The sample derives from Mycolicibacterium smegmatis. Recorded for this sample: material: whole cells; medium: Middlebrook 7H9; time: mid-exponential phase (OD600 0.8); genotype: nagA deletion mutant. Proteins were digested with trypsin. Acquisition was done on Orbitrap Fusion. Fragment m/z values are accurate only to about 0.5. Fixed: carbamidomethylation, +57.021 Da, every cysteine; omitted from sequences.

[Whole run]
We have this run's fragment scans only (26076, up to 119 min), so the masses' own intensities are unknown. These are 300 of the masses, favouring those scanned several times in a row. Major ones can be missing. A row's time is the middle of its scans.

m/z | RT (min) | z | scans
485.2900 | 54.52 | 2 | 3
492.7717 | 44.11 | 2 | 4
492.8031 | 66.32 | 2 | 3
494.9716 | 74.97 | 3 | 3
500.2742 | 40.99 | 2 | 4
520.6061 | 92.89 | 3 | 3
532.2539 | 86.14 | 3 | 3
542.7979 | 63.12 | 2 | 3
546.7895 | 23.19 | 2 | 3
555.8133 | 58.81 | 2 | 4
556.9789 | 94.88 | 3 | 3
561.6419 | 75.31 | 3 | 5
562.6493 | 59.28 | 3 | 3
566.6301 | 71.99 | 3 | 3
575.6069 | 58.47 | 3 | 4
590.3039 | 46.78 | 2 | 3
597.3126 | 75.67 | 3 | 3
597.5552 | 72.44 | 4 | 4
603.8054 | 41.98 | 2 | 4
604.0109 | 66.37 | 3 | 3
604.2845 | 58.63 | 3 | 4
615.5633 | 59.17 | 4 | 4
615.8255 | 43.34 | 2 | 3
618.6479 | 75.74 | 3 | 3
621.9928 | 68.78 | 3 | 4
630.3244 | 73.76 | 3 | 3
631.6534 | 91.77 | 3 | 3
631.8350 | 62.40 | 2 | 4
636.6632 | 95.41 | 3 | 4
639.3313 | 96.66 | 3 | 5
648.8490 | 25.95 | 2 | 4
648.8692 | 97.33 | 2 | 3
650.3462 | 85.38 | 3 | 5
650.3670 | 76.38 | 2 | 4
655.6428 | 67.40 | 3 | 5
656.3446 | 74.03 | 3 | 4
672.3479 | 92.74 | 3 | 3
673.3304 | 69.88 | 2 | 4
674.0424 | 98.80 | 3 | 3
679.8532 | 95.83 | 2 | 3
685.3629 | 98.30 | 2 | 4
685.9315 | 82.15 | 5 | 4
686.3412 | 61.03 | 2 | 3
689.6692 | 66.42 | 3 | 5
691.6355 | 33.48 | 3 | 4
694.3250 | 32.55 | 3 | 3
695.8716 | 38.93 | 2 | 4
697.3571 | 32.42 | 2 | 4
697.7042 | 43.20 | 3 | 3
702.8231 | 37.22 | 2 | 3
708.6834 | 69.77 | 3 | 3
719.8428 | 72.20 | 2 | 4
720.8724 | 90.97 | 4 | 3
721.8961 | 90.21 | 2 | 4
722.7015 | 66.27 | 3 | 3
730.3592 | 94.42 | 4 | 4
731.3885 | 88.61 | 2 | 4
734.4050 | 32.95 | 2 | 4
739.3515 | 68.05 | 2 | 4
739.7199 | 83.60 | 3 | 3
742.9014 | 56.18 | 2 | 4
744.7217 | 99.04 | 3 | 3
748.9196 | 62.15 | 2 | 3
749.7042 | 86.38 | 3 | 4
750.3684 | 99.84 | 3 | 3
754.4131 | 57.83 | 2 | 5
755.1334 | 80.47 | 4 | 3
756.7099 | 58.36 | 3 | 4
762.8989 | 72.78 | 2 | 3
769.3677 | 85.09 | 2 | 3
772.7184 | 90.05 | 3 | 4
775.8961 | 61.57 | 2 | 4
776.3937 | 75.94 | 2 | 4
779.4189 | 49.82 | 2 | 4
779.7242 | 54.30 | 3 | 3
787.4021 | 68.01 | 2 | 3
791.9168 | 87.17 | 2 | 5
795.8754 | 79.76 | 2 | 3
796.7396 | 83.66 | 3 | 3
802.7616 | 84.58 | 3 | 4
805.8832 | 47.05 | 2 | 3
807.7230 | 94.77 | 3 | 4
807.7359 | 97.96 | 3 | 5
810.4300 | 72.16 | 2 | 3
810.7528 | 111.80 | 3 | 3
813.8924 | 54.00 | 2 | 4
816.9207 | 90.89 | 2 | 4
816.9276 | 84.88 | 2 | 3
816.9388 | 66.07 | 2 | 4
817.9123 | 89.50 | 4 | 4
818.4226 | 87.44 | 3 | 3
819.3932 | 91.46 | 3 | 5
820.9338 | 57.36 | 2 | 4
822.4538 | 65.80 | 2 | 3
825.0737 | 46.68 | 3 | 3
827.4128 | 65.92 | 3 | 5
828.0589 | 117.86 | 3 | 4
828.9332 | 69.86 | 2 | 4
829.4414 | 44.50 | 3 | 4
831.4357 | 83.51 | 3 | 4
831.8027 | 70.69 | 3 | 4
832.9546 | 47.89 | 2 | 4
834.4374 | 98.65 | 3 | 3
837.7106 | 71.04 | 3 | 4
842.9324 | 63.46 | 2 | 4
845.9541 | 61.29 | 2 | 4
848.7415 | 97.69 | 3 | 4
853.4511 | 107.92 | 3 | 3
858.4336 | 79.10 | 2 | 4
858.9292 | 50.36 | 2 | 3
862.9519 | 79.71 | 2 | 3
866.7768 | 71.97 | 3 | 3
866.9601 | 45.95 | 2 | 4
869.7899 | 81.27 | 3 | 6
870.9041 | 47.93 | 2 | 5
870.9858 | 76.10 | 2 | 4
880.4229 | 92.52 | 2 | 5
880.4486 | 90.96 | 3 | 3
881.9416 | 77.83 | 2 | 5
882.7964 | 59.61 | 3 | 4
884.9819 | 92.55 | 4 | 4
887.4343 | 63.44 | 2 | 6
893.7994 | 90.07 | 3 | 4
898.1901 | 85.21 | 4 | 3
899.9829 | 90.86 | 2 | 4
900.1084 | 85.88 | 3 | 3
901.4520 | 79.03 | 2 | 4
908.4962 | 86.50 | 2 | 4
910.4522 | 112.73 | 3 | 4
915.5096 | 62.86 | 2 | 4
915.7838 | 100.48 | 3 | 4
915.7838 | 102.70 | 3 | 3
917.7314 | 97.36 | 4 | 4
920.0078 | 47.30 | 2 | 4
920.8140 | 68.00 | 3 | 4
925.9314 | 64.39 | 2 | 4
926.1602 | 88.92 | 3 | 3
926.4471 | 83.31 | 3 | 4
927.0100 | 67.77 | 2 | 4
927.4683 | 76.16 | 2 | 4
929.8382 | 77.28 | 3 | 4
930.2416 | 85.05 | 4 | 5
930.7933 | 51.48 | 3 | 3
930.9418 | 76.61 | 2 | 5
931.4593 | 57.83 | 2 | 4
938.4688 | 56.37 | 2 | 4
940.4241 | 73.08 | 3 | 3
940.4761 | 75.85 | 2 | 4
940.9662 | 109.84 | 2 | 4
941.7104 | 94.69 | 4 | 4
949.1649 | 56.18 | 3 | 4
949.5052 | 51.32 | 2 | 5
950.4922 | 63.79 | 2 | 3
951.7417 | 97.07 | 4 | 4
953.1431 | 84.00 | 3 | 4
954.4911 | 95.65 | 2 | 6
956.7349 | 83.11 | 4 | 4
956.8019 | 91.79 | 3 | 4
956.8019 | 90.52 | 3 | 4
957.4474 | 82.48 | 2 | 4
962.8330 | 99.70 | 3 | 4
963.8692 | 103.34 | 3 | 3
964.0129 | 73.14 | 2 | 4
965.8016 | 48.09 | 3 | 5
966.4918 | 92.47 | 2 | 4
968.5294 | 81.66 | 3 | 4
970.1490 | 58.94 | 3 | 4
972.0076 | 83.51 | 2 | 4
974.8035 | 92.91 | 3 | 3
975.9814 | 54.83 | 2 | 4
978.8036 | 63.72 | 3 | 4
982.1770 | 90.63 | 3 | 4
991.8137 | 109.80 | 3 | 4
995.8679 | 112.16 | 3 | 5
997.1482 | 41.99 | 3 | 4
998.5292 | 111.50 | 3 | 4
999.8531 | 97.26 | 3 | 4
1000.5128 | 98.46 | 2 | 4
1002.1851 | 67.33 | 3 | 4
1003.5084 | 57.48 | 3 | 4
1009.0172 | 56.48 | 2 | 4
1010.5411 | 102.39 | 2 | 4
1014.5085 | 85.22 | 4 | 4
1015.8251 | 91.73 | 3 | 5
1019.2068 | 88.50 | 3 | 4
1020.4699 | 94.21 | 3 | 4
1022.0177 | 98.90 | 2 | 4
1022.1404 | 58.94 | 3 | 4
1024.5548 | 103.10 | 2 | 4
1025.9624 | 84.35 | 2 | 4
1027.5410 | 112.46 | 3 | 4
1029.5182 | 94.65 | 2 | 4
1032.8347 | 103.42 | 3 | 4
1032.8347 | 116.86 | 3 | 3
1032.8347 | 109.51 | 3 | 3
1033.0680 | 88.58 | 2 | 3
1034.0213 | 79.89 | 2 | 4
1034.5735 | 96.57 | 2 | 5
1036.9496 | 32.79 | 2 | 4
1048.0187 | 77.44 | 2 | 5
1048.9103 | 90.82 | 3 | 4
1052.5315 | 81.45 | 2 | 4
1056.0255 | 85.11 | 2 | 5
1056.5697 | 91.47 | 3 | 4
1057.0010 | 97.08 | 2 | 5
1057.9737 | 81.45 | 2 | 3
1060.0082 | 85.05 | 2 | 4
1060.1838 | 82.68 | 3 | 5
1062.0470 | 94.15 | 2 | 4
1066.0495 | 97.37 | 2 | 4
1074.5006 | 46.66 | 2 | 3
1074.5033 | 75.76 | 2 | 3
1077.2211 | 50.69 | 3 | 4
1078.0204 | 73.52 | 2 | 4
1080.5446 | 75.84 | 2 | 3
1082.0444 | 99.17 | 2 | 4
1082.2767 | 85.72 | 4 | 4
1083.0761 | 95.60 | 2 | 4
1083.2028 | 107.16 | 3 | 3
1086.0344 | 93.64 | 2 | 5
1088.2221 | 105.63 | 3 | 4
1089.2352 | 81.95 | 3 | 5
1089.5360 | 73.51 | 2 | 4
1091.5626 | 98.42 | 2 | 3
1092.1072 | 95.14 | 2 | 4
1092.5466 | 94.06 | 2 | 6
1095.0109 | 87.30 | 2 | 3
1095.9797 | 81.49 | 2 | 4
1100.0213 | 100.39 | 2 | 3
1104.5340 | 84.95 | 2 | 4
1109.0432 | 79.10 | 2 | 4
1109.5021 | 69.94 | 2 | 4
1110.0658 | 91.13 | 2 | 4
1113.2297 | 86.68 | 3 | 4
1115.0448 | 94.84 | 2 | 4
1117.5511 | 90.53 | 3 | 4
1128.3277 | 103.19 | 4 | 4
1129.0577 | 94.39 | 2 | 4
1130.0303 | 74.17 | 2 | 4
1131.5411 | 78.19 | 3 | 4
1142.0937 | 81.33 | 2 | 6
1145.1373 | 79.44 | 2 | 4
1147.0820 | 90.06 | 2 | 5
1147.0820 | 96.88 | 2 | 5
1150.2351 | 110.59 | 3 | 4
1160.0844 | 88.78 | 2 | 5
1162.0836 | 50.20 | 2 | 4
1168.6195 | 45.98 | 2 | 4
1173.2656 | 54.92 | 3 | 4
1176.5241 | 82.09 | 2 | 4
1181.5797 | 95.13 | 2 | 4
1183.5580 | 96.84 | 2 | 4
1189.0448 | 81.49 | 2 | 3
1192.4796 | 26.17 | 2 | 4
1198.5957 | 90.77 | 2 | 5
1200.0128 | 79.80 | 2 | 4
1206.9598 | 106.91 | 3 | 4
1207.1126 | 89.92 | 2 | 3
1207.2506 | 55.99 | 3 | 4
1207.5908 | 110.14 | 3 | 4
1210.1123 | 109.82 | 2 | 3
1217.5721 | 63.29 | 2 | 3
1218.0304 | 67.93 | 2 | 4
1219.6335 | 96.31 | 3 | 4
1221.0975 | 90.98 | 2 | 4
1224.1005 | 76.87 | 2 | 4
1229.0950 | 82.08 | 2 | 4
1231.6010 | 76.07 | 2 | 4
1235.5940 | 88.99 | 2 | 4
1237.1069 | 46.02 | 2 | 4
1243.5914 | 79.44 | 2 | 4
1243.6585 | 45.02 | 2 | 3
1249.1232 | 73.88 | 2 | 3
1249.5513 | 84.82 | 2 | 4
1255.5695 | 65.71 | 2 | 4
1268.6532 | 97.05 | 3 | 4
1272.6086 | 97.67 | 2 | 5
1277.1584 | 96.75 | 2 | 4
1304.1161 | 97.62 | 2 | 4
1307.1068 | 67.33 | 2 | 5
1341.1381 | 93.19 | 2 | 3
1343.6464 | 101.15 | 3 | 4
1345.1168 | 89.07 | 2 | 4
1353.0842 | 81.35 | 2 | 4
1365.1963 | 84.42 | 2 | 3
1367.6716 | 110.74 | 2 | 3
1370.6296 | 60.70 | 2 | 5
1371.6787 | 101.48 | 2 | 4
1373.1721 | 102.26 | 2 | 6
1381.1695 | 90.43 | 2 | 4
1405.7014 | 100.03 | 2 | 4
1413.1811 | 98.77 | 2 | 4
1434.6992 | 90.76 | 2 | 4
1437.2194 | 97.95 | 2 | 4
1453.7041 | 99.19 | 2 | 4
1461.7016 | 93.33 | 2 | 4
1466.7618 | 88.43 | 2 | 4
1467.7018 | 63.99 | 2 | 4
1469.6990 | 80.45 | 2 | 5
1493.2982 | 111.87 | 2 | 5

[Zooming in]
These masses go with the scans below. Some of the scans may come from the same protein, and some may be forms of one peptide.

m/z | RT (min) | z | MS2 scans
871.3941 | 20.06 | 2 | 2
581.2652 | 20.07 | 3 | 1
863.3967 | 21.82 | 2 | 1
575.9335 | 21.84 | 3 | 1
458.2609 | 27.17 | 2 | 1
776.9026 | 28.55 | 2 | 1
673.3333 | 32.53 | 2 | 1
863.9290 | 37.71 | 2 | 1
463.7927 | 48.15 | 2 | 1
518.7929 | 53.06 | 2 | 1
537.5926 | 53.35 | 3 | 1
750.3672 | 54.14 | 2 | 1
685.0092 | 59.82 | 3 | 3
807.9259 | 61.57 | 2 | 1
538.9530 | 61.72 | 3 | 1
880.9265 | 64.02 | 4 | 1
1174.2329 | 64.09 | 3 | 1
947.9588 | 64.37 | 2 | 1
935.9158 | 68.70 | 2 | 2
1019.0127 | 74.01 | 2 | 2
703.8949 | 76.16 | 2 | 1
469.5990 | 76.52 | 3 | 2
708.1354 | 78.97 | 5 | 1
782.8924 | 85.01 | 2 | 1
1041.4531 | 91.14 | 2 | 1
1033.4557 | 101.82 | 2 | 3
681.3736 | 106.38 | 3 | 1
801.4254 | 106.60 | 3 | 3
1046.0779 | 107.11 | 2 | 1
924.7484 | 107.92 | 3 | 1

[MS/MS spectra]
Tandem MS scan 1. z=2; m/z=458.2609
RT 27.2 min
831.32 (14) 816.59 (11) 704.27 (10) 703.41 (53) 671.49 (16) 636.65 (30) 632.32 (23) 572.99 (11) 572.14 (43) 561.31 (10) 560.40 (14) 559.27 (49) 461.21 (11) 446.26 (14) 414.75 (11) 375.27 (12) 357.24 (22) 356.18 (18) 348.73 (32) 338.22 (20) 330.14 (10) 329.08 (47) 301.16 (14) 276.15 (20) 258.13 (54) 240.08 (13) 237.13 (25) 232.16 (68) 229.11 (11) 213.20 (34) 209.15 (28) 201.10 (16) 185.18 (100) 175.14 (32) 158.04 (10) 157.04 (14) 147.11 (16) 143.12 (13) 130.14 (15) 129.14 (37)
Ion assignments: y1 147.11 | y2 276.15 | y7 703.41 | y8 816.59 | b2 213.20 | y1-H2O 129.14 | a2 185.18 | y7+i 704.27
Best match: VILAGADEK, probability 0.95
Source protein: DNA 3'-5' helicase (MSMEG_1255, A0QRV8)

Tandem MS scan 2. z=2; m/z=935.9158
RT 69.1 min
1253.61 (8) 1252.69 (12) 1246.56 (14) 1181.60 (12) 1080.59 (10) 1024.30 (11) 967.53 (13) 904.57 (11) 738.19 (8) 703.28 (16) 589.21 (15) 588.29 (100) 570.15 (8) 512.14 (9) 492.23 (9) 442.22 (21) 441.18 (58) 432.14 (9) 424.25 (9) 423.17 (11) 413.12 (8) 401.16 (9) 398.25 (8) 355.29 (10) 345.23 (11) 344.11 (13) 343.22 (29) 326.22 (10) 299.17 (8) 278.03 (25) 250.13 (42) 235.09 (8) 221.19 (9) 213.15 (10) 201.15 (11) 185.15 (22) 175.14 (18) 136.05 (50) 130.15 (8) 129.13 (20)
Ion assignments: y5 588.29 | y6 703.28 | y11 1246.56 | b2 278.03 | b3 441.18 | b4 512.14 | y1-H2O 129.13 | y5-H2O 570.15 | b3-H2O 423.17 | a2 250.13 | a3 413.12 | imm Y 136.05 | b3+i 442.22 | y5+i 589.21
Best match: NYYALGGQDWDPEQSK, probability 0.90
Source protein: Acyl-acyl-carrier protein desaturase DesA1 (des, I7FL78)

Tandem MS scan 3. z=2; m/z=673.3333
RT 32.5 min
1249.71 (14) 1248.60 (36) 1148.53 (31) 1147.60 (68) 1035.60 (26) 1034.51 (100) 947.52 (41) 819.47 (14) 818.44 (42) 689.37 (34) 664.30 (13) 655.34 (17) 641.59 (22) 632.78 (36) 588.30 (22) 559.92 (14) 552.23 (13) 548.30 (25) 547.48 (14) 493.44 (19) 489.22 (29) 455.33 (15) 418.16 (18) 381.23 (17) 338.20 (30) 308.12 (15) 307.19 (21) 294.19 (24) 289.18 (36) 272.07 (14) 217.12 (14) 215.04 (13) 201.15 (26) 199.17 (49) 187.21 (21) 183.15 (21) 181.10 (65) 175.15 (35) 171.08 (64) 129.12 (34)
Ion assignments: y1 175.15 | y2 289.18 | y3 418.16 | y4 489.22 | y5 588.30 | y6 689.37 | y7 818.44 | y8 947.52 | y9 1034.51 | y10 1147.60 | y11 1248.60 | b2 199.17 | y2-NH3 272.07 | b2-H2O 181.10 | b3-H2O 294.19 | b4-H2O 381.23 | a2 171.08 | precursor-H2O^2 664.30 | y7+i 819.47 | y9+i 1035.60 | y10+i 1148.53 | y11+i 1249.71
Best match: PTLSEETVAENR, probability 0.90
Source protein: DNA-directed RNA polymerase subunit alpha (rpoA, A0QSL8)

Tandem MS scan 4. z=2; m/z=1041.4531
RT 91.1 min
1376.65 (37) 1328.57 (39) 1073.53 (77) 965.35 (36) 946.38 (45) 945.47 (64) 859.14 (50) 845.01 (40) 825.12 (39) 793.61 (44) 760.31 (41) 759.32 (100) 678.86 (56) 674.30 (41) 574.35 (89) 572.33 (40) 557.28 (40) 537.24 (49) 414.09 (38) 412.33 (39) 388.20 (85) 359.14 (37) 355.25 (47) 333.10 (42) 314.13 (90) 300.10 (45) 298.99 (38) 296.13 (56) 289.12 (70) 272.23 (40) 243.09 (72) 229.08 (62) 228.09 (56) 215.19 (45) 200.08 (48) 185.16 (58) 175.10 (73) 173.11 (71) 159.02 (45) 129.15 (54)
Ion assignments: y1 175.10 | y2 289.12 | y3 388.20 | y4 574.35 | y6 759.32 | y7 945.47 | y9 1073.53 | y9^2 537.24 | y12 1376.65 | b2 243.09 | b3 314.13 | b3-H2O 296.13 | a2 215.19 | imm W 159.02 | y6+i 760.31 | y7+i 946.38
Best match: EIAMNM(+15.99)GMDGAWGQWVNR, probability 0.65; EIAM(+15.99)NMGMDGAWGQWVNR, probability 0.30
Same sequence; the site is what is uncertain.
Source protein: Acyl-acyl-carrier protein desaturase DesA1 (des, I7FL78)

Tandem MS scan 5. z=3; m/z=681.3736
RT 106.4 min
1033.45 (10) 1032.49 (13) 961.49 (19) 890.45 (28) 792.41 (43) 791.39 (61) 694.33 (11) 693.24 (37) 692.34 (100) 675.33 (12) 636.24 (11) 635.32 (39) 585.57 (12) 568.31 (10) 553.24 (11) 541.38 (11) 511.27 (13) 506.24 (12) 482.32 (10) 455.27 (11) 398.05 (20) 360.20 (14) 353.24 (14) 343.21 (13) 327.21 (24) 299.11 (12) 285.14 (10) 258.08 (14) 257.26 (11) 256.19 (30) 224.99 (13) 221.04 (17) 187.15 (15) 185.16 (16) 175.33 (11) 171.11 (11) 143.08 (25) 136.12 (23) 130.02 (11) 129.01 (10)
Ion assignments: y4 360.20 | y7 635.32 | y8 692.34 | y9 791.39 | y10 890.45 | y11 961.49 | y12 1032.49 | b2 143.08 | b3 256.19 | b4 327.21 | b6 511.27 | b7 568.31 | b12^2 541.38 | y3-H2O 285.14 | y4-NH3 343.21 | y7+i 636.24 | y8+i 693.24 | y12+i 1033.45
Best match: AALAALGITEVAAVVGGSMGGAR, probability 0.99
Source protein: Homoserine O-acetyltransferase (metXA, A0QSZ0)

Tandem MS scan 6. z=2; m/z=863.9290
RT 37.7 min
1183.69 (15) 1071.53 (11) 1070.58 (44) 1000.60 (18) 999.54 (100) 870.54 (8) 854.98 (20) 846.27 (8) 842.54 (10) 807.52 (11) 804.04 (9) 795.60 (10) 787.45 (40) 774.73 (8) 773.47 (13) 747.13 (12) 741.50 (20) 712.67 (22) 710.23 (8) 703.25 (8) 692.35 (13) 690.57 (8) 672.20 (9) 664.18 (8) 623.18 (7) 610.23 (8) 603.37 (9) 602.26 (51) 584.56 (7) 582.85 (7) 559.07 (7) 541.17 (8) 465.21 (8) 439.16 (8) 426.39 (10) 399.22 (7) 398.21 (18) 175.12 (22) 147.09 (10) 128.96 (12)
Ion assignments: y1 175.12 | y5 602.26 | y7 787.45 | y9 999.54 | y10 1070.58 | y11 1183.69 | y15^2 741.50 | b6-H2O 439.16 | b9-H2O 710.23 | b10-H2O 807.52 | precursor-H2O^2 854.98 | y5+i 603.37 | y9+i 1000.60 | y10+i 1071.53
Best match: GSTGPGSLAPDGKPWGSR, probability 0.99
Source protein: Homoserine O-acetyltransferase (metXA, A0QSZ0)

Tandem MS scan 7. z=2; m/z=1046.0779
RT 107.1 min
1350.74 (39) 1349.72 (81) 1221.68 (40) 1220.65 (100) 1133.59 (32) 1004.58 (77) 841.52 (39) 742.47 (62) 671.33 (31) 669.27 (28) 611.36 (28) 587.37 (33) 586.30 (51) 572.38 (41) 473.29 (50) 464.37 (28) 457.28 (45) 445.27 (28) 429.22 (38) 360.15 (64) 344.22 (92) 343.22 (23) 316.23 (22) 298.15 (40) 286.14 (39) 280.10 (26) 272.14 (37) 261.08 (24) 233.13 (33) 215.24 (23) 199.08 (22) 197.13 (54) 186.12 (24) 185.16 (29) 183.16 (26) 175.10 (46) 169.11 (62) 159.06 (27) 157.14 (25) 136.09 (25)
Ion assignments: y1 175.10 | y3 360.15 | y4 473.29 | y5 572.38 | y6 671.33 | y8 841.52 | y9 1004.58 | y10 1133.59 | y11 1220.65 | y12 1349.72 | b2 185.16 | b3 286.14 | y2-NH3 272.14 | y3-NH3 343.22 | b5-H2O 464.37 | b6-H2O 611.36 | a2 or y1-H2O 157.14 | y7 or b7 742.47 | imm Y 136.09 | y11+i 1221.68 | y12+i 1350.74
Best match: LATPVFLESEYVAVVLANR, probability 0.99
Source protein: DNA 3'-5' helicase (MSMEG_1255, A0QRV8)

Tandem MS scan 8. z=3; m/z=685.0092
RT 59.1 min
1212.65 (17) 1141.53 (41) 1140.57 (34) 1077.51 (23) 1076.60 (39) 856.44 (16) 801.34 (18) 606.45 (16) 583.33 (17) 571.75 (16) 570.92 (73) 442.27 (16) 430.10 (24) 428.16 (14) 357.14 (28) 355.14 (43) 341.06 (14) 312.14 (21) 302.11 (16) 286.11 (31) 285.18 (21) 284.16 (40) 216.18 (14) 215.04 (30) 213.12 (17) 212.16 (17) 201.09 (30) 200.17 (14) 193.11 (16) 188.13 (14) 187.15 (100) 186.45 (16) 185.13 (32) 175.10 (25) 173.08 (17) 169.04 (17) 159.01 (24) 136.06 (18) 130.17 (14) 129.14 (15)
Ion assignments: y1 175.10 | y2 312.14 | y3^2 213.12 | y5 583.33 | y7 801.34 | y10 1140.57 | y10^2 570.92 | y11^2 606.45 | y12^3 442.27 | b2 215.04 | b3 302.11 | b3-H2O 284.16 | b4-H2O 355.14 | a2 187.15
Best match: DVSAAGLDIAPNQAM(+15.99)ASLHR, probability 0.90
Source protein: Acyl-acyl-carrier protein desaturase DesA1 (des, I7FL78)

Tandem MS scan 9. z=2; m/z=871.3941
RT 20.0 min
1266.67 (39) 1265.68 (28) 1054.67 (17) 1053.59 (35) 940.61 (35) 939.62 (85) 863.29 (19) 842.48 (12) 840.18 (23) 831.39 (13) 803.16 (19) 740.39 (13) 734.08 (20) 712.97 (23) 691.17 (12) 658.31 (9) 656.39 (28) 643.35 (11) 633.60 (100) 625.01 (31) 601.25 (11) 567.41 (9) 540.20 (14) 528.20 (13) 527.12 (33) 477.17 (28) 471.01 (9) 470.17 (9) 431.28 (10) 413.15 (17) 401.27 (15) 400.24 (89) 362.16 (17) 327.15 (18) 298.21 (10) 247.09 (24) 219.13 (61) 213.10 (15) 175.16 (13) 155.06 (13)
Ion assignments: y1 175.16 | y3 400.24 | y5 656.39 | y7 842.48 | y8 939.62 | y8^2 470.17 | y9 1053.59 | y9^2 527.12 | y11 1265.68 | y11^2 633.60 | y12^2 691.17 | b2 247.09 | b3 362.16 | b4 477.17 | b7 803.16 | a2 219.13 | y3+i 401.27 | y8+i 940.61 | y9+i 1054.67
Best match: M(+15.99)VDDPDNPGEQKPQR, probability 0.99
Source protein: DNA topoisomerase 1 (topA, A0R5D9)

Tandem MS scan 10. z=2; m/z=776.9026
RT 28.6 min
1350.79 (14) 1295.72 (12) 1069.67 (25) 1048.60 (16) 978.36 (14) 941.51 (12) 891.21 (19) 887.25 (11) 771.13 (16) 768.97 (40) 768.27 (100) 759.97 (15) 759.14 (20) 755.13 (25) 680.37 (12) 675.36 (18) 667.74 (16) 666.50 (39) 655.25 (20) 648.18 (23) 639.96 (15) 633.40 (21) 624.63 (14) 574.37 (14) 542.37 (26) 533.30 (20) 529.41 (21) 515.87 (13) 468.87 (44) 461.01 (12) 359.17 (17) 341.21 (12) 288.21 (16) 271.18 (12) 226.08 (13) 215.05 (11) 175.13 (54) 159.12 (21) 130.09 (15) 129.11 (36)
Ion assignments: y1 175.13 | y5 529.41 | y6 666.50 | y8^2 468.87 | y9^2 533.30 | y2-NH3 271.18 | y9-NH3 1048.60 | y2 or b2 288.21 | b3-H2O or y3-H2O 341.21 | b3 or y3 359.17 | y11^2 or b11^2 633.40 | precursor-H2O^2 768.27
Best match: WTAEENRHGIALR, probability 0.99
Source protein: Acyl-acyl-carrier protein desaturase DesA1 (des, I7FL78)

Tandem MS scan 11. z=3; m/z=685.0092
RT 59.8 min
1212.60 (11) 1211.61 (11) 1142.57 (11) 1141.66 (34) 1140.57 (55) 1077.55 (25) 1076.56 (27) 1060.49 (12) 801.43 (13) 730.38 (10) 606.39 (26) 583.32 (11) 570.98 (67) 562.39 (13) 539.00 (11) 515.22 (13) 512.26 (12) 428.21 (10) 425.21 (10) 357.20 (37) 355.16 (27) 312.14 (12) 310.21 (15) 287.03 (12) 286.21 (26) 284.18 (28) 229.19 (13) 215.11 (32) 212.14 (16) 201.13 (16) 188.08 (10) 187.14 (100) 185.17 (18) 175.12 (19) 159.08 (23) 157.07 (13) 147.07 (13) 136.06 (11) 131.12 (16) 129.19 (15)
Same precursor as scan 8. Shared peaks include scan 8's b2, y1, y2, y5, y7, y10, y10^2 and y11^2.
Ion assignments: y1 175.12 | y2 312.14 | y3 425.21 | y4 512.26 | y5 583.32 | y6 730.38 | y7 801.43 | y10 1140.57 | y10^2 570.98 | y11 1211.61 | y11^2 606.39 | b2 215.11 | b3-H2O 284.18 | b4-H2O 355.16 | a2 187.14 | y1-H2O or y2^2 157.07 | y10+i 1141.66
Best match: DVSAAGLDIAPNQAM(+15.99)ASLHR, probability 0.99
Source protein: Acyl-acyl-carrier protein desaturase DesA1 (des, I7FL78)

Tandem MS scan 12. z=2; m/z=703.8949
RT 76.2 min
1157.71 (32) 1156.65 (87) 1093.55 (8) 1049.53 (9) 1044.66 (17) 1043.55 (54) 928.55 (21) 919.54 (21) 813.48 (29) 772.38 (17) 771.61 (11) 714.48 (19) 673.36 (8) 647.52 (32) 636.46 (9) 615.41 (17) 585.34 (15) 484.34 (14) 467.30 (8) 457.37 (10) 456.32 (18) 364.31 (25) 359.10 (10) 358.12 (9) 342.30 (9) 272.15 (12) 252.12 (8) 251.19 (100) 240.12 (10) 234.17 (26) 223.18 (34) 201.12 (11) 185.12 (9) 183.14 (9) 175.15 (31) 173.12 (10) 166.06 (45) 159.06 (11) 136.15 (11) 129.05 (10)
Ion assignments: y1 175.15 | y4 484.34 | y5 615.41 | y6 714.48 | y7 813.48 | y8 928.55 | y9 1043.55 | y10 1156.65 | y11^2 647.52 | b2 251.19 | b3 364.31 | y4-NH3 467.30 | a2 223.18 | y9+i 1044.66 | y10+i 1157.71
Best match: IHLDDVVMPVLR, probability 0.99
Source protein: Acyl-acyl-carrier protein desaturase DesA1 (des, I7FL78)

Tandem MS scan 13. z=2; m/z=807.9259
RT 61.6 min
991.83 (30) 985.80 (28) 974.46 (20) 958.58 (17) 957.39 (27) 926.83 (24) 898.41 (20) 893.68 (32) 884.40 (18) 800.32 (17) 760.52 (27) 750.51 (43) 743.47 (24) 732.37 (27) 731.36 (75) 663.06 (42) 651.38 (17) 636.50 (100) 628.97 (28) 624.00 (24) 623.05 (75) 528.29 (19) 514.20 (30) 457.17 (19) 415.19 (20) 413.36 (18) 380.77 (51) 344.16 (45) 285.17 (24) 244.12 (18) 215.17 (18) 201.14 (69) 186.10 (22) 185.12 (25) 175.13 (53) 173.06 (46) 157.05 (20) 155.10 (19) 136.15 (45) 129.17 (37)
Ion assignments: y1 175.13 | y6 760.52 | y8 974.46 | y11^2 636.50 | y13^2 750.51 | b3 344.16 | b4 457.17 | b5 528.29 | y1-H2O 157.05 | y6-NH3 743.47 | a2 201.14
Best match: DLDIALVDAQETRR, probability 0.99
Source protein: DNA topoisomerase 1 (topA, A0R5D9)

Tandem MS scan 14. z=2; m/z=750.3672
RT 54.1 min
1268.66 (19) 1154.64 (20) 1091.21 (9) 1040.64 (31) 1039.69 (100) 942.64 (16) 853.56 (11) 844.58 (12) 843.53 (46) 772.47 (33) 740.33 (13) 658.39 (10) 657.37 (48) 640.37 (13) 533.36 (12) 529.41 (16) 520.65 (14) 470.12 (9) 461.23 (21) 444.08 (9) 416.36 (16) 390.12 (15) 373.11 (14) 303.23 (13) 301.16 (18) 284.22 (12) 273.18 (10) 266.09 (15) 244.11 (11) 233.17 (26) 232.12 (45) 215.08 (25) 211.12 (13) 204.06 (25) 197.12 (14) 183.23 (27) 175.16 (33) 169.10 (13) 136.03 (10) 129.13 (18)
Ion assignments: y1 175.16 | y2 303.23 | y3 416.36 | y4 529.41 | y6 772.47 | y7 843.53 | y8 942.64 | y9 1039.69 | y9^2 520.65 | y10 1154.64 | y11 1268.66 | b2 232.12 | b4 461.23 | b2-NH3 215.08 | b4-NH3 444.08 | a2 204.06 | b6-NH3 or y5-NH3 640.37 | y5 or b6 657.37 | y7+i 844.58 | y9+i 1040.64
Best match: ACNDPVADQLLQR, probability 0.99
Source protein: Acyl-acyl-carrier protein desaturase DesA1 (des, I7FL78)

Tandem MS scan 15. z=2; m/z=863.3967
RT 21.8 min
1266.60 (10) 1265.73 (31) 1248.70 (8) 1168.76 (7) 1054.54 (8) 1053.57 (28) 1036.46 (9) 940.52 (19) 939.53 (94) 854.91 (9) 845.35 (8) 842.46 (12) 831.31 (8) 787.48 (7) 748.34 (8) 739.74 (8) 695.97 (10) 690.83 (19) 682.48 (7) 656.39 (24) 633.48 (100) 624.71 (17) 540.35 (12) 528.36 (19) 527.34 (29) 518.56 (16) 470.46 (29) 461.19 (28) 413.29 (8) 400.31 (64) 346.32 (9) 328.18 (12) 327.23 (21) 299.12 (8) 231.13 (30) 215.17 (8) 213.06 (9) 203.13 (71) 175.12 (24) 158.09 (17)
Relative to scan 9, this peptide measures about 15.99 Da lighter. Shared peaks include scan 9's y7, y8, y8^2, y9, y9^2, y11, y11^2 and y12^2. Moved by the same mass: that scan's b2 to 231.13, b3 to 346.32, b4 to 461.19, b7 to 787.48.
Ion assignments: y1 175.12 | y3 400.31 | y4 528.36 | y5 656.39 | y7 842.46 | y8 939.53 | y8^2 470.46 | y9 1053.57 | y9^2 527.34 | y10 1168.76 | y11 1265.73 | y11^2 633.48 | y12^2 690.83 | y13^2 748.34 | b2 231.13 | b3 346.32 | b4 461.19 | b7 787.48 | y1-NH3 158.09 | y9-NH3 1036.46 | y11-NH3 1248.70 | b2-H2O 213.06 | b5-H2O 540.35 | a2 203.13 | y8+i 940.52 | y9+i 1054.54 | y11+i 1266.60
Best match: MVDDPDNPGEQKPQR, probability 0.99
Source protein: DNA topoisomerase 1 (topA, A0R5D9)

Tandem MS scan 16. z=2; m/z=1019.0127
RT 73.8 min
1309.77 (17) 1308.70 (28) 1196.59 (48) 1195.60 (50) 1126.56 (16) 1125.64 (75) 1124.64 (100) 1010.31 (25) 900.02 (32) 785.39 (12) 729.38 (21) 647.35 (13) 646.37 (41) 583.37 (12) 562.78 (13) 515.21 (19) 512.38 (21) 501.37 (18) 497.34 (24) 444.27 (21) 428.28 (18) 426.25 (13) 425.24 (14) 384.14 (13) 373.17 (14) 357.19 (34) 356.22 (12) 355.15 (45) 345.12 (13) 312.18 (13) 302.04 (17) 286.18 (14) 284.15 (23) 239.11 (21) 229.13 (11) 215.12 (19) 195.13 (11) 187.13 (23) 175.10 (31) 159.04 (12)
Relative to scan 8, the neutral mass is about 15.99 Da lighter. Shared peaks include that scan's b2, b3, y1, y2 and y5. Moved by the same mass, divided by the ion's charge: scan 8's y7 to 785.39, y10 to 1124.64, y10^2 to 562.78.
Ion assignments: y1 175.10 | y2 312.18 | y3 425.24 | y4 512.38 | y5 583.37 | y7 785.39 | y10 1124.64 | y10^2 562.78 | y11 1195.60 | y12 1308.70 | b2 215.12 | b3 302.04 | b4 373.17 | b5 444.27 | b6 501.37 | b8 729.38 | b3-H2O 284.15 | b4-H2O 355.15 | a2 187.13 | a4 345.12 | precursor-H2O^2 1010.31 | b4-H2O+i 356.22 | y10+i 1125.64 | y11+i 1196.59 | y12+i 1309.77
Best match: DVSAAGLDIAPNQAMASLHR, probability 0.99
Source protein: Acyl-acyl-carrier protein desaturase DesA1 (des, I7FL78)

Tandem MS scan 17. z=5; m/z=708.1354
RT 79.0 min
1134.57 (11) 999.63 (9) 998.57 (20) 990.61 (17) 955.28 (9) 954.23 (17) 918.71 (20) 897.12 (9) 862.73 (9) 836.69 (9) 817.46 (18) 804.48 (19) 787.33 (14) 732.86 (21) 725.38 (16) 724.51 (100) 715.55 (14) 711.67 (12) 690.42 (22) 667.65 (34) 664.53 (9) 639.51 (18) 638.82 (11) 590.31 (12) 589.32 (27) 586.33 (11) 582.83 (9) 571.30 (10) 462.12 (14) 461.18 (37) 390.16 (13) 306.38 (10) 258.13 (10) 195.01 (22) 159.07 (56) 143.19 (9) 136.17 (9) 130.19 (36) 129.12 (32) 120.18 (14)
Ion assignments: y6 586.33 | y17^2 836.69 | b4 571.30 | b7^2 461.18 | y1-H2O 129.12 | b12-H2O^2 724.51 | a2 258.13 | imm F 120.18 | imm Y 136.17 | imm W 159.07
Best match: ERERMAFHSASYWDVTAELDASVSDPSASPPK, probability 0.90
Source protein: DNA topoisomerase 1 (topA, A0R5D9)

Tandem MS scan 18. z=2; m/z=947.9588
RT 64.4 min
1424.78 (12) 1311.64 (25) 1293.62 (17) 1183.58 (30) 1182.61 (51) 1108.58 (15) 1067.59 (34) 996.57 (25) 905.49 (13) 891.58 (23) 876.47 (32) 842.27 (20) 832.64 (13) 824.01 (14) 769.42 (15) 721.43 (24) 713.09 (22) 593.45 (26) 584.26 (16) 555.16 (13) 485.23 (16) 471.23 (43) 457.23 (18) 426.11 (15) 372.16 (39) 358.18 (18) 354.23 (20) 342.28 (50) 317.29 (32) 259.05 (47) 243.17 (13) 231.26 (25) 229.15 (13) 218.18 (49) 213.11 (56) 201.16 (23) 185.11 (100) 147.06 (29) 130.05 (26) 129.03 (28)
Ion assignments: y1 147.06 | y2 218.18 | y3 317.29 | y5 593.45 | y6 721.43 | y8 996.57 | y9 1067.59 | y10 1182.61 | y11 1311.64 | y12 1424.78 | y12^2 713.09 | y14^2 842.27 | y15^2 891.58 | b2 213.11 | b3 342.28 | b4 471.23 | b5 584.26 | y2-NH3 201.16 | y11-H2O 1293.62 | a2 185.11 | y10+i 1183.58
Best match: LVEELEDACDKFEVAK, probability 0.99
Source protein: Acyl-acyl-carrier protein desaturase DesA1 (des, I7FL78)

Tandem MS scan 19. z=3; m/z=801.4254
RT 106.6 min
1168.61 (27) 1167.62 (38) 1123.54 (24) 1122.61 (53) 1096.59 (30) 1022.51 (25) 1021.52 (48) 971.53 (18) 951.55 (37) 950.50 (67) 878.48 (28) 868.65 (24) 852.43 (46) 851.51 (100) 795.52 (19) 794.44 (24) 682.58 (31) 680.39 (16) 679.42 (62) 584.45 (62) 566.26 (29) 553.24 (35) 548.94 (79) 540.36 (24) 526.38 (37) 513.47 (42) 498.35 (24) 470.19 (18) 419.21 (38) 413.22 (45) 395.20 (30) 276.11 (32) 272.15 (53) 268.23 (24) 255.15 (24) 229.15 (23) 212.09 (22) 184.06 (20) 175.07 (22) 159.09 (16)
Ion assignments: y1 175.07 | y2 272.15 | y3 419.21 | y4 566.26 | y5 679.42 | y6 794.44 | y7 851.51 | y8 950.50 | y9 1021.52 | y10 1122.61 | b2 229.15 | b5 553.24 | b8 878.48 | b9^2 513.47 | b10 1096.59 | b10^2 548.94 | b11 1167.62 | b11^2 584.45 | y2-NH3 255.15 | b2-NH3 212.09 | b13-H2O^2 682.58 | y5+i 680.39 | y7+i 852.43 | y8+i 951.55 | y9+i 1022.51 | y10+i 1123.54 | b11+i 1168.61
Best match: NNPARPLDFAALTAVGDIFFPR, probability 0.99
Source protein: Acyl-CoA thioesterase (MSMEG_0580, A0QQ02)

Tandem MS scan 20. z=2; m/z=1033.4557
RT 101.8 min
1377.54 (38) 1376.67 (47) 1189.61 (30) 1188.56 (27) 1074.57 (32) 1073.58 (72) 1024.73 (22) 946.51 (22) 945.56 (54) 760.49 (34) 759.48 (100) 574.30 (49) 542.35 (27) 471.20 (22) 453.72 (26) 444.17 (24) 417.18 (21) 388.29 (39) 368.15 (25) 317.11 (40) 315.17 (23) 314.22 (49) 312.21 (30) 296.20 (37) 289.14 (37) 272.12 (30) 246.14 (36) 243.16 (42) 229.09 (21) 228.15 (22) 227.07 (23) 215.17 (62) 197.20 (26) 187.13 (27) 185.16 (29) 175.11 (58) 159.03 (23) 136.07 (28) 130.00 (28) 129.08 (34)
Ion assignments: y1 175.11 | y2 289.14 | y3 388.29 | y4 574.30 | y6 759.48 | y7 945.56 | y9 1073.58 | y10 1188.56 | y12 1376.67 | b2 243.16 | b3 314.22 | y2-NH3 272.12 | b3-H2O 296.20 | b5-NH3 542.35 | a2 215.17 | a4 417.18 | precursor-H2O^2 1024.73 | imm W 159.03 | y6+i 760.49 | y7+i 946.51 | y9+i 1074.57 | y12+i 1377.54
Best match: EIAMNMGMDGAWGQWVNR, probability 0.99
Source protein: Acyl-acyl-carrier protein desaturase DesA1 (des, I7FL78)

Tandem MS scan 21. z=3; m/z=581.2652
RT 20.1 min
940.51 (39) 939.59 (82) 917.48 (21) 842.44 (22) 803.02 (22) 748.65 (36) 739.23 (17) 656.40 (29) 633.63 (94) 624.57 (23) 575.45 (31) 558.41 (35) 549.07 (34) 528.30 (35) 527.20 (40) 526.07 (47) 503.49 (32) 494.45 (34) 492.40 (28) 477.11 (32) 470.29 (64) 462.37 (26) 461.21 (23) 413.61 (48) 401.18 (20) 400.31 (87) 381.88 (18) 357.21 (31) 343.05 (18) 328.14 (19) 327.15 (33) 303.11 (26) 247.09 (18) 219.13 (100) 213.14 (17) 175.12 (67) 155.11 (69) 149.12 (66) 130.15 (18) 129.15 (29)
Same neutral mass as scan 9, in a different charge state and at about the same time. Shared peaks include scan 9's b4, y1, y3, y5, y7, y8, y8^2 and y11^2.
Ion assignments: y1 175.12 | y2 303.11 | y3 400.31 | y4 528.30 | y5 656.40 | y7 842.44 | y8 939.59 | y8^2 470.29 | y11^2 633.63 | y13^2 748.65 | b2 247.09 | b4 477.11 | a2 219.13 | y12^3 or y8-H2O^2 461.21 | precursor-H2O^3 575.45 | y3+i 401.18 | y8+i 940.51
Best match: M(+15.99)VDDPDNPGEQKPQR, probability 0.99
Source protein: DNA topoisomerase 1 (topA, A0R5D9)

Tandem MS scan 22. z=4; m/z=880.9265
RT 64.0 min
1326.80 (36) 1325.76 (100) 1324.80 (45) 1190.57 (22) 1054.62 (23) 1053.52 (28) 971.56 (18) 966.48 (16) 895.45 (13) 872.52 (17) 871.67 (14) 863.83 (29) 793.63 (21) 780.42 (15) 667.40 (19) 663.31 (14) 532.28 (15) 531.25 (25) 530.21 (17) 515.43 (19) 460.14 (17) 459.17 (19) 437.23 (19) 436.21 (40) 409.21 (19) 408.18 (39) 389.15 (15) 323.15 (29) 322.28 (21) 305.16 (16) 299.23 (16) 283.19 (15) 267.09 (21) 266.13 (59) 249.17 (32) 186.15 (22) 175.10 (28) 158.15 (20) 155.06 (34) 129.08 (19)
Ion assignments: y1 175.10 | y2 322.28 | y5 667.40 | y7 895.45 | y8 966.48 | y9 1053.52 | y10 1190.57 | y14^2 793.63 | b2 186.15 | b7 780.42 | y2-NH3 305.16 | a2 or y1-NH3 158.15 | y9+i 1054.62
Best match: NAQEAHEAIRPAGDVFQTPGQLHSALDTDEFR, probability 0.90
Source protein: DNA topoisomerase 1 (topA, A0R5D9)

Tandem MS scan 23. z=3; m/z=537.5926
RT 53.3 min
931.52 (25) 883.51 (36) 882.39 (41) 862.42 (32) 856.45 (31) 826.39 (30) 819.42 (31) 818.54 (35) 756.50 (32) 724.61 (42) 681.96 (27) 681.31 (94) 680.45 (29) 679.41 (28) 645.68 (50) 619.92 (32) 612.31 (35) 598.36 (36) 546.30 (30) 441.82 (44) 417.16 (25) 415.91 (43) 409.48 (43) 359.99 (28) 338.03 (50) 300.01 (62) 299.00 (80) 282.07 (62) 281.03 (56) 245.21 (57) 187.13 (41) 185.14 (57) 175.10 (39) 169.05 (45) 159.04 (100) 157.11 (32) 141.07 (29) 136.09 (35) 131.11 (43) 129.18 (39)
Ion assignments: y1 175.10 | y2 338.03 | y4 598.36 | y6 882.39 | y6^2 441.82 | y9^2 619.92 | y12^2 756.50 | b2 187.13 | y1-H2O 157.11 | y8-H2O^2 546.30 | b2-H2O 169.05 | a2 159.04 | imm Y 136.09
Best match: VSADENLHM(+15.99)IFYR, probability 0.99
Source protein: Acyl-acyl-carrier protein desaturase DesA1 (des, I7FL78)

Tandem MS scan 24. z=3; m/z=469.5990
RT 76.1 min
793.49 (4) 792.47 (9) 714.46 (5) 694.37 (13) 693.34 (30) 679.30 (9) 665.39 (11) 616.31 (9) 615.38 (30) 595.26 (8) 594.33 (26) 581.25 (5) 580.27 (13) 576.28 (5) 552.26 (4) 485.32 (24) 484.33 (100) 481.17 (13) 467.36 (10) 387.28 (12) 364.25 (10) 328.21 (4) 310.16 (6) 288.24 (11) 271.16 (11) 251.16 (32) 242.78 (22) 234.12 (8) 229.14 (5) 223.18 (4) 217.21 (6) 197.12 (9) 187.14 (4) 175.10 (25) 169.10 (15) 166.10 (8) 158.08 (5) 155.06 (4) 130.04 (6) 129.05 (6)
Same neutral mass as scan 12, in a different charge state and at about the same time. Recurring here: scan 12's b2, b3, y1, y4, y5 and y6.
Ion assignments: y1 175.10 | y2 288.24 | y3 387.28 | y4 484.33 | y4^2 242.78 | y5 615.38 | y6 714.46 | b2 251.16 | b3 364.25 | b5 594.33 | b6 693.34 | b7 792.47 | y1-NH3 158.08 | y2-NH3 271.16 | y4-NH3 467.36 | b5-H2O 576.28 | a2 223.18 | y4+i 485.32 | b5+i 595.26 | y5+i 616.31 | b6+i 694.37 | b7+i 793.49
Best match: IHLDDVVMPVLR, probability 0.99
Source protein: Acyl-acyl-carrier protein desaturase DesA1 (des, I7FL78)

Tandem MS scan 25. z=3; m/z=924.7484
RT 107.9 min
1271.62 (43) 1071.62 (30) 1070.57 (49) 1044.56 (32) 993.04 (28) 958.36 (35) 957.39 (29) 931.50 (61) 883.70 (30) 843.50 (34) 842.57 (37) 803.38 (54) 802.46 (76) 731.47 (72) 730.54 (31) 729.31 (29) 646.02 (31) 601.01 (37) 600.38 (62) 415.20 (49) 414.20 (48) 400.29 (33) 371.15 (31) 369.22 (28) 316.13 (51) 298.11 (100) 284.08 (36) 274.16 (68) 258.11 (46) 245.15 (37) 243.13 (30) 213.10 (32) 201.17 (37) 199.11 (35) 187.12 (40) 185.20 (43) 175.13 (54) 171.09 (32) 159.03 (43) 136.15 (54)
Ion assignments: y1 175.13 | y6 731.47 | y7 802.46 | y9 1044.56 | b2 213.10 | a2 185.20 | imm Y 136.15
Best match: LVDYDFTAAMEDELDEIANGQEQR, probability 0.60; something else, probability 0.40
Source protein: DNA topoisomerase 1 (topA, A0R5D9), if the peptide is right

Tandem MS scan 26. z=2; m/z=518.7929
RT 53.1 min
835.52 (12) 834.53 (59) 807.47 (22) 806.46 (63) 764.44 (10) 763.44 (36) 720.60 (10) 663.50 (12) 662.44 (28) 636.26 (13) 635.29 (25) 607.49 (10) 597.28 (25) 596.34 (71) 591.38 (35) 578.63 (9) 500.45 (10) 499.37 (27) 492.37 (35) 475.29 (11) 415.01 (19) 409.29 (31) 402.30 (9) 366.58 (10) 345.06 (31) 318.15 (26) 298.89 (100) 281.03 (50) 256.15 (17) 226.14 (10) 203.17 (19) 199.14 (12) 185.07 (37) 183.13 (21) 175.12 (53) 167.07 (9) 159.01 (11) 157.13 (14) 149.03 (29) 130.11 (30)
Ion assignments: y3 345.06 | y4 492.37 | y5 591.38 | y6 662.44 | y7 763.44 | y8 834.53 | b2 203.17 | y1-H2O 157.13 | y4-NH3 475.29 | b2-H2O 185.07 | b3-H2O 256.15 | y1 or a2 175.12 | y6+i 663.50 | y7+i 764.44 | y8+i 835.52
Best match: TTATAVFGLR, probability 0.99
Source protein: Acyl-CoA thioesterase (MSMEG_0580, A0QQ02)

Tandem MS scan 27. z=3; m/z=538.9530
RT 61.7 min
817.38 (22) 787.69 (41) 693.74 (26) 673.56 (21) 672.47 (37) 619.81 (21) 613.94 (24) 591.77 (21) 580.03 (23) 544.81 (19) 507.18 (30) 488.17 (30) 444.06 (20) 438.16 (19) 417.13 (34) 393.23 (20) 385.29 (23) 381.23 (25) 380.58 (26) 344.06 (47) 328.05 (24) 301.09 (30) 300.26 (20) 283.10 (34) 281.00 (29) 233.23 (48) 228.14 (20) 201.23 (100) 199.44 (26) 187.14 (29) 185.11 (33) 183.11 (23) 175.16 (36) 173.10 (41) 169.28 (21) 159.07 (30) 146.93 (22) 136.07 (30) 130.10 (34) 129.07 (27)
Ion assignments: y1 175.16 | y7^2 438.16 | y8^2 488.17 | y10^2 580.03 | y12^2 693.74 | b3 344.06 | a2 201.23
Best match: DLDIALVDAQETRR, probability 0.99
Source protein: DNA topoisomerase 1 (topA, A0R5D9)

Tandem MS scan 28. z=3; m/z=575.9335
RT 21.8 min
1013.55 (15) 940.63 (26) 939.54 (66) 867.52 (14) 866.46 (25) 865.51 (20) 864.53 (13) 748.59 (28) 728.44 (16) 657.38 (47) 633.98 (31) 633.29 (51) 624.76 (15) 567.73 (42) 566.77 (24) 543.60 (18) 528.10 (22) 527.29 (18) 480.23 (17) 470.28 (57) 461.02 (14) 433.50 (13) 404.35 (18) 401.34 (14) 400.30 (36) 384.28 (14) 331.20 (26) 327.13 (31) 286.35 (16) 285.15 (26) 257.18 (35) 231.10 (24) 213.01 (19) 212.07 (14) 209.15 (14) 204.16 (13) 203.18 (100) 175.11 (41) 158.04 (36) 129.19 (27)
The same neutral mass as scan 15, at another charge and at about the same time. Shared peaks include that scan's y1, y3, y4, y8, y8^2, y9^2, y11^2 and y13^2.
Ion assignments: y1 175.11 | y3 400.30 | y4 528.10 | y8 939.54 | y8^2 470.28 | y9^2 527.29 | y11^2 633.29 | y13^2 748.59 | b2 231.10 | y2-H2O 285.15 | b2-H2O 213.01 | a2 203.18 | b4 or y12^3 461.02 | y3+i 401.34 | y8+i 940.63
Best match: MVDDPDNPGEQKPQR, probability 0.99
Source protein: DNA topoisomerase 1 (topA, A0R5D9)

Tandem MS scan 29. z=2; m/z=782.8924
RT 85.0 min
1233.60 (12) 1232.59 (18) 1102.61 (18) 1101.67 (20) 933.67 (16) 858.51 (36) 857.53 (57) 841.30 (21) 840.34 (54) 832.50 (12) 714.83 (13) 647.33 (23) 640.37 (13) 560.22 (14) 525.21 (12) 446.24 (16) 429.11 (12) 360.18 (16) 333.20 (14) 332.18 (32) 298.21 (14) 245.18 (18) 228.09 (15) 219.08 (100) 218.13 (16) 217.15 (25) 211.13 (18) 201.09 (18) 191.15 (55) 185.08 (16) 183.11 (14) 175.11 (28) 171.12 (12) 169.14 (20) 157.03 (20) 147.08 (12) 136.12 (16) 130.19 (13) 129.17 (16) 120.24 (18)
Ion assignments: y1 147.08 | y4 446.24 | b2 219.08 | y1-H2O 129.17 | b2-H2O 201.09 | b4-H2O 429.11 | a2 191.15 | y10-NH3 or b10-H2O 1101.67
Best match: SMDLETVTLEDALK, probability 0.55; SMLDETVTLEDALK, probability 0.20; something else, probability 0.25
The peaks leave doubt about the order of one residue pair.
Source protein: DNA topoisomerase 1 (topA, A0R5D9), if the peptide is right

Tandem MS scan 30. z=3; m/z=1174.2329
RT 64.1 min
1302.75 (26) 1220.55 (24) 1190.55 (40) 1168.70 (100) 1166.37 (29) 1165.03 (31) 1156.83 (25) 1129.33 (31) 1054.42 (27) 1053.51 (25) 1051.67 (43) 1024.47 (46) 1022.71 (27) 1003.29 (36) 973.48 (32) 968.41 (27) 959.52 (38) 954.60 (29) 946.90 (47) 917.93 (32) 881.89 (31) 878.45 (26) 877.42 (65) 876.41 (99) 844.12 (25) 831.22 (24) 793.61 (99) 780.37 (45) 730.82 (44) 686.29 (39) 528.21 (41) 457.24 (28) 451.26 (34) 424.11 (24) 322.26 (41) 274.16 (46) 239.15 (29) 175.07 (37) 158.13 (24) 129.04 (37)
The same neutral mass as scan 22, at another charge and at about the same time. Recurring here: that scan's b7, y1, y2, y9, y10 and y14^2.
Ion assignments: y1 175.07 | y2 322.26 | y3 451.26 | y9 1053.51 | y10 1190.55 | y14^2 793.61 | y15^2 844.12 | y27^3 1003.29 | b7 780.37 | b14^2 730.82 | b17^2 917.93 | b18^2 968.41 | b22^2 1166.37 | b25^3 876.41 | b29^3 1024.47 | b18-H2O^2 959.52 | a2 or y1-NH3 158.13
Best match: NAQEAHEAIRPAGDVFQTPGQLHSALDTDEFR, probability 0.90
Source protein: DNA topoisomerase 1 (topA, A0R5D9)

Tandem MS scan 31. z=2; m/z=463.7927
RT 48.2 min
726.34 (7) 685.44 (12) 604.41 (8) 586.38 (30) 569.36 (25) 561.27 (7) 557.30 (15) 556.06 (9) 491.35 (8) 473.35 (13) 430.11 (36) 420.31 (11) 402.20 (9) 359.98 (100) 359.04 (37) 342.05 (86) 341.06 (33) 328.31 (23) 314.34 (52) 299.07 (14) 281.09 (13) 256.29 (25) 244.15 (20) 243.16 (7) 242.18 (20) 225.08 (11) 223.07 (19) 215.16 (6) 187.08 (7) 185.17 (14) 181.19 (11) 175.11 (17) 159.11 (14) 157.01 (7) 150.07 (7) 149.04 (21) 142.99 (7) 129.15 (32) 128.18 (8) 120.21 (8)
Ion assignments: y1 175.11 | y4 402.20 | y5 473.35 | y6 586.38 | y7 685.44 | b2 129.15 | b3 242.18 | b4 341.06 | y6-NH3 569.36
Best match: AGLVLAVGAR, probability 0.99
Source protein: Homoserine O-acetyltransferase (metXA, A0QSZ0)

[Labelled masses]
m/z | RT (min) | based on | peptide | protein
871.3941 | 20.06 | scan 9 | M(+15.99)VDDPDNPGEQKPQR | topA
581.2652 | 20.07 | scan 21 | M(+15.99)VDDPDNPGEQKPQR | topA
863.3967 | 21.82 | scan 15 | MVDDPDNPGEQKPQR | topA
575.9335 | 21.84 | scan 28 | MVDDPDNPGEQKPQR | topA
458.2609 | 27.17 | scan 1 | VILAGADEK | DNA 3'-5' helicase (A0QRV8)
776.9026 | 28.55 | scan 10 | WTAEENRHGIALR | des
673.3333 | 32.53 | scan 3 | PTLSEETVAENR | rpoA
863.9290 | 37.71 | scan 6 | GSTGPGSLAPDGKPWGSR | metXA
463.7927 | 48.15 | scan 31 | AGLVLAVGAR | metXA
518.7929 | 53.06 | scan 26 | TTATAVFGLR | Acyl-CoA thioesterase (A0QQ02)
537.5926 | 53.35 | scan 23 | VSADENLHM(+15.99)IFYR | des
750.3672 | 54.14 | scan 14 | ACNDPVADQLLQR | des
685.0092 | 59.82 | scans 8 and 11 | DVSAAGLDIAPNQAM(+15.99)ASLHR | des
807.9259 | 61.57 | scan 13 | DLDIALVDAQETRR | topA
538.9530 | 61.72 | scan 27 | DLDIALVDAQETRR | topA
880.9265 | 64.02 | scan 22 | NAQEAHEAIRPAGDVFQTPGQLHSALDTDEFR | topA
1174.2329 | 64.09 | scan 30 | NAQEAHEAIRPAGDVFQTPGQLHSALDTDEFR | topA
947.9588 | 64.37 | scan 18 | LVEELEDACDKFEVAK | des
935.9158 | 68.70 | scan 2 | NYYALGGQDWDPEQSK | des
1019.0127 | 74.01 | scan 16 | DVSAAGLDIAPNQAMASLHR | des
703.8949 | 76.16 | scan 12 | IHLDDVVMPVLR | des
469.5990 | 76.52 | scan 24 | IHLDDVVMPVLR | des
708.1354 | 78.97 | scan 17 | ERERMAFHSASYWDVTAELDASVSDPSASPPK | topA
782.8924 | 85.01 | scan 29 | SMDLETVTLEDALK (uncertain) | topA, if the peptide is right
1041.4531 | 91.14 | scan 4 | EIAMNM(+15.99)GMDGAWGQWVNR (site uncertain) | des
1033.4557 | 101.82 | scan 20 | EIAMNMGMDGAWGQWVNR | des
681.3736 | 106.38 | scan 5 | AALAALGITEVAAVVGGSMGGAR | metXA
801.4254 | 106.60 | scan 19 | NNPARPLDFAALTAVGDIFFPR | Acyl-CoA thioesterase (A0QQ02)
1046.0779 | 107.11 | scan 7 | LATPVFLESEYVAVVLANR | DNA 3'-5' helicase (A0QRV8)
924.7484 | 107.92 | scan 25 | LVDYDFTAAMEDELDEIANGQEQR (uncertain) | topA, if the peptide is right

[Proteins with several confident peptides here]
- Scans 1 and 7: 2 peptides of DNA 3'-5' helicase (MSMEG_1255, A0QRV8). These scans cover residues 397-415 and 676-684 of its 737 residues.
- Scans 2, 4, 8, 10, 11, 12, 14, 16, 18, 20, 23 and 24: 8 peptides of Acyl-acyl-carrier protein desaturase DesA1 (des, I7FL78). These scans cover residues 46-61, 86-116, 181-226, 258-269 and 293-308 of its 334 residues.
- Scans 5, 6 and 31: 3 peptides of Homoserine O-acetyltransferase (metXA, A0QSZ0). These scans cover residues 115-132, 147-169 and 183-192 of its 380 residues.
- Scans 9, 13, 15, 17, 21, 22, 27, 28 and 30: 4 peptides of DNA topoisomerase 1 (topA, A0R5D9). These scans cover residues 152-165, 204-235, 381-412 and 664-678 of its 936 residues. Scans 25 and 29 may belong here too.
- Scans 19 and 26: 2 peptides of Acyl-CoA thioesterase (MSMEG_0580, A0QQ02). These scans cover residues 99-108 and 169-190 of its 264 residues.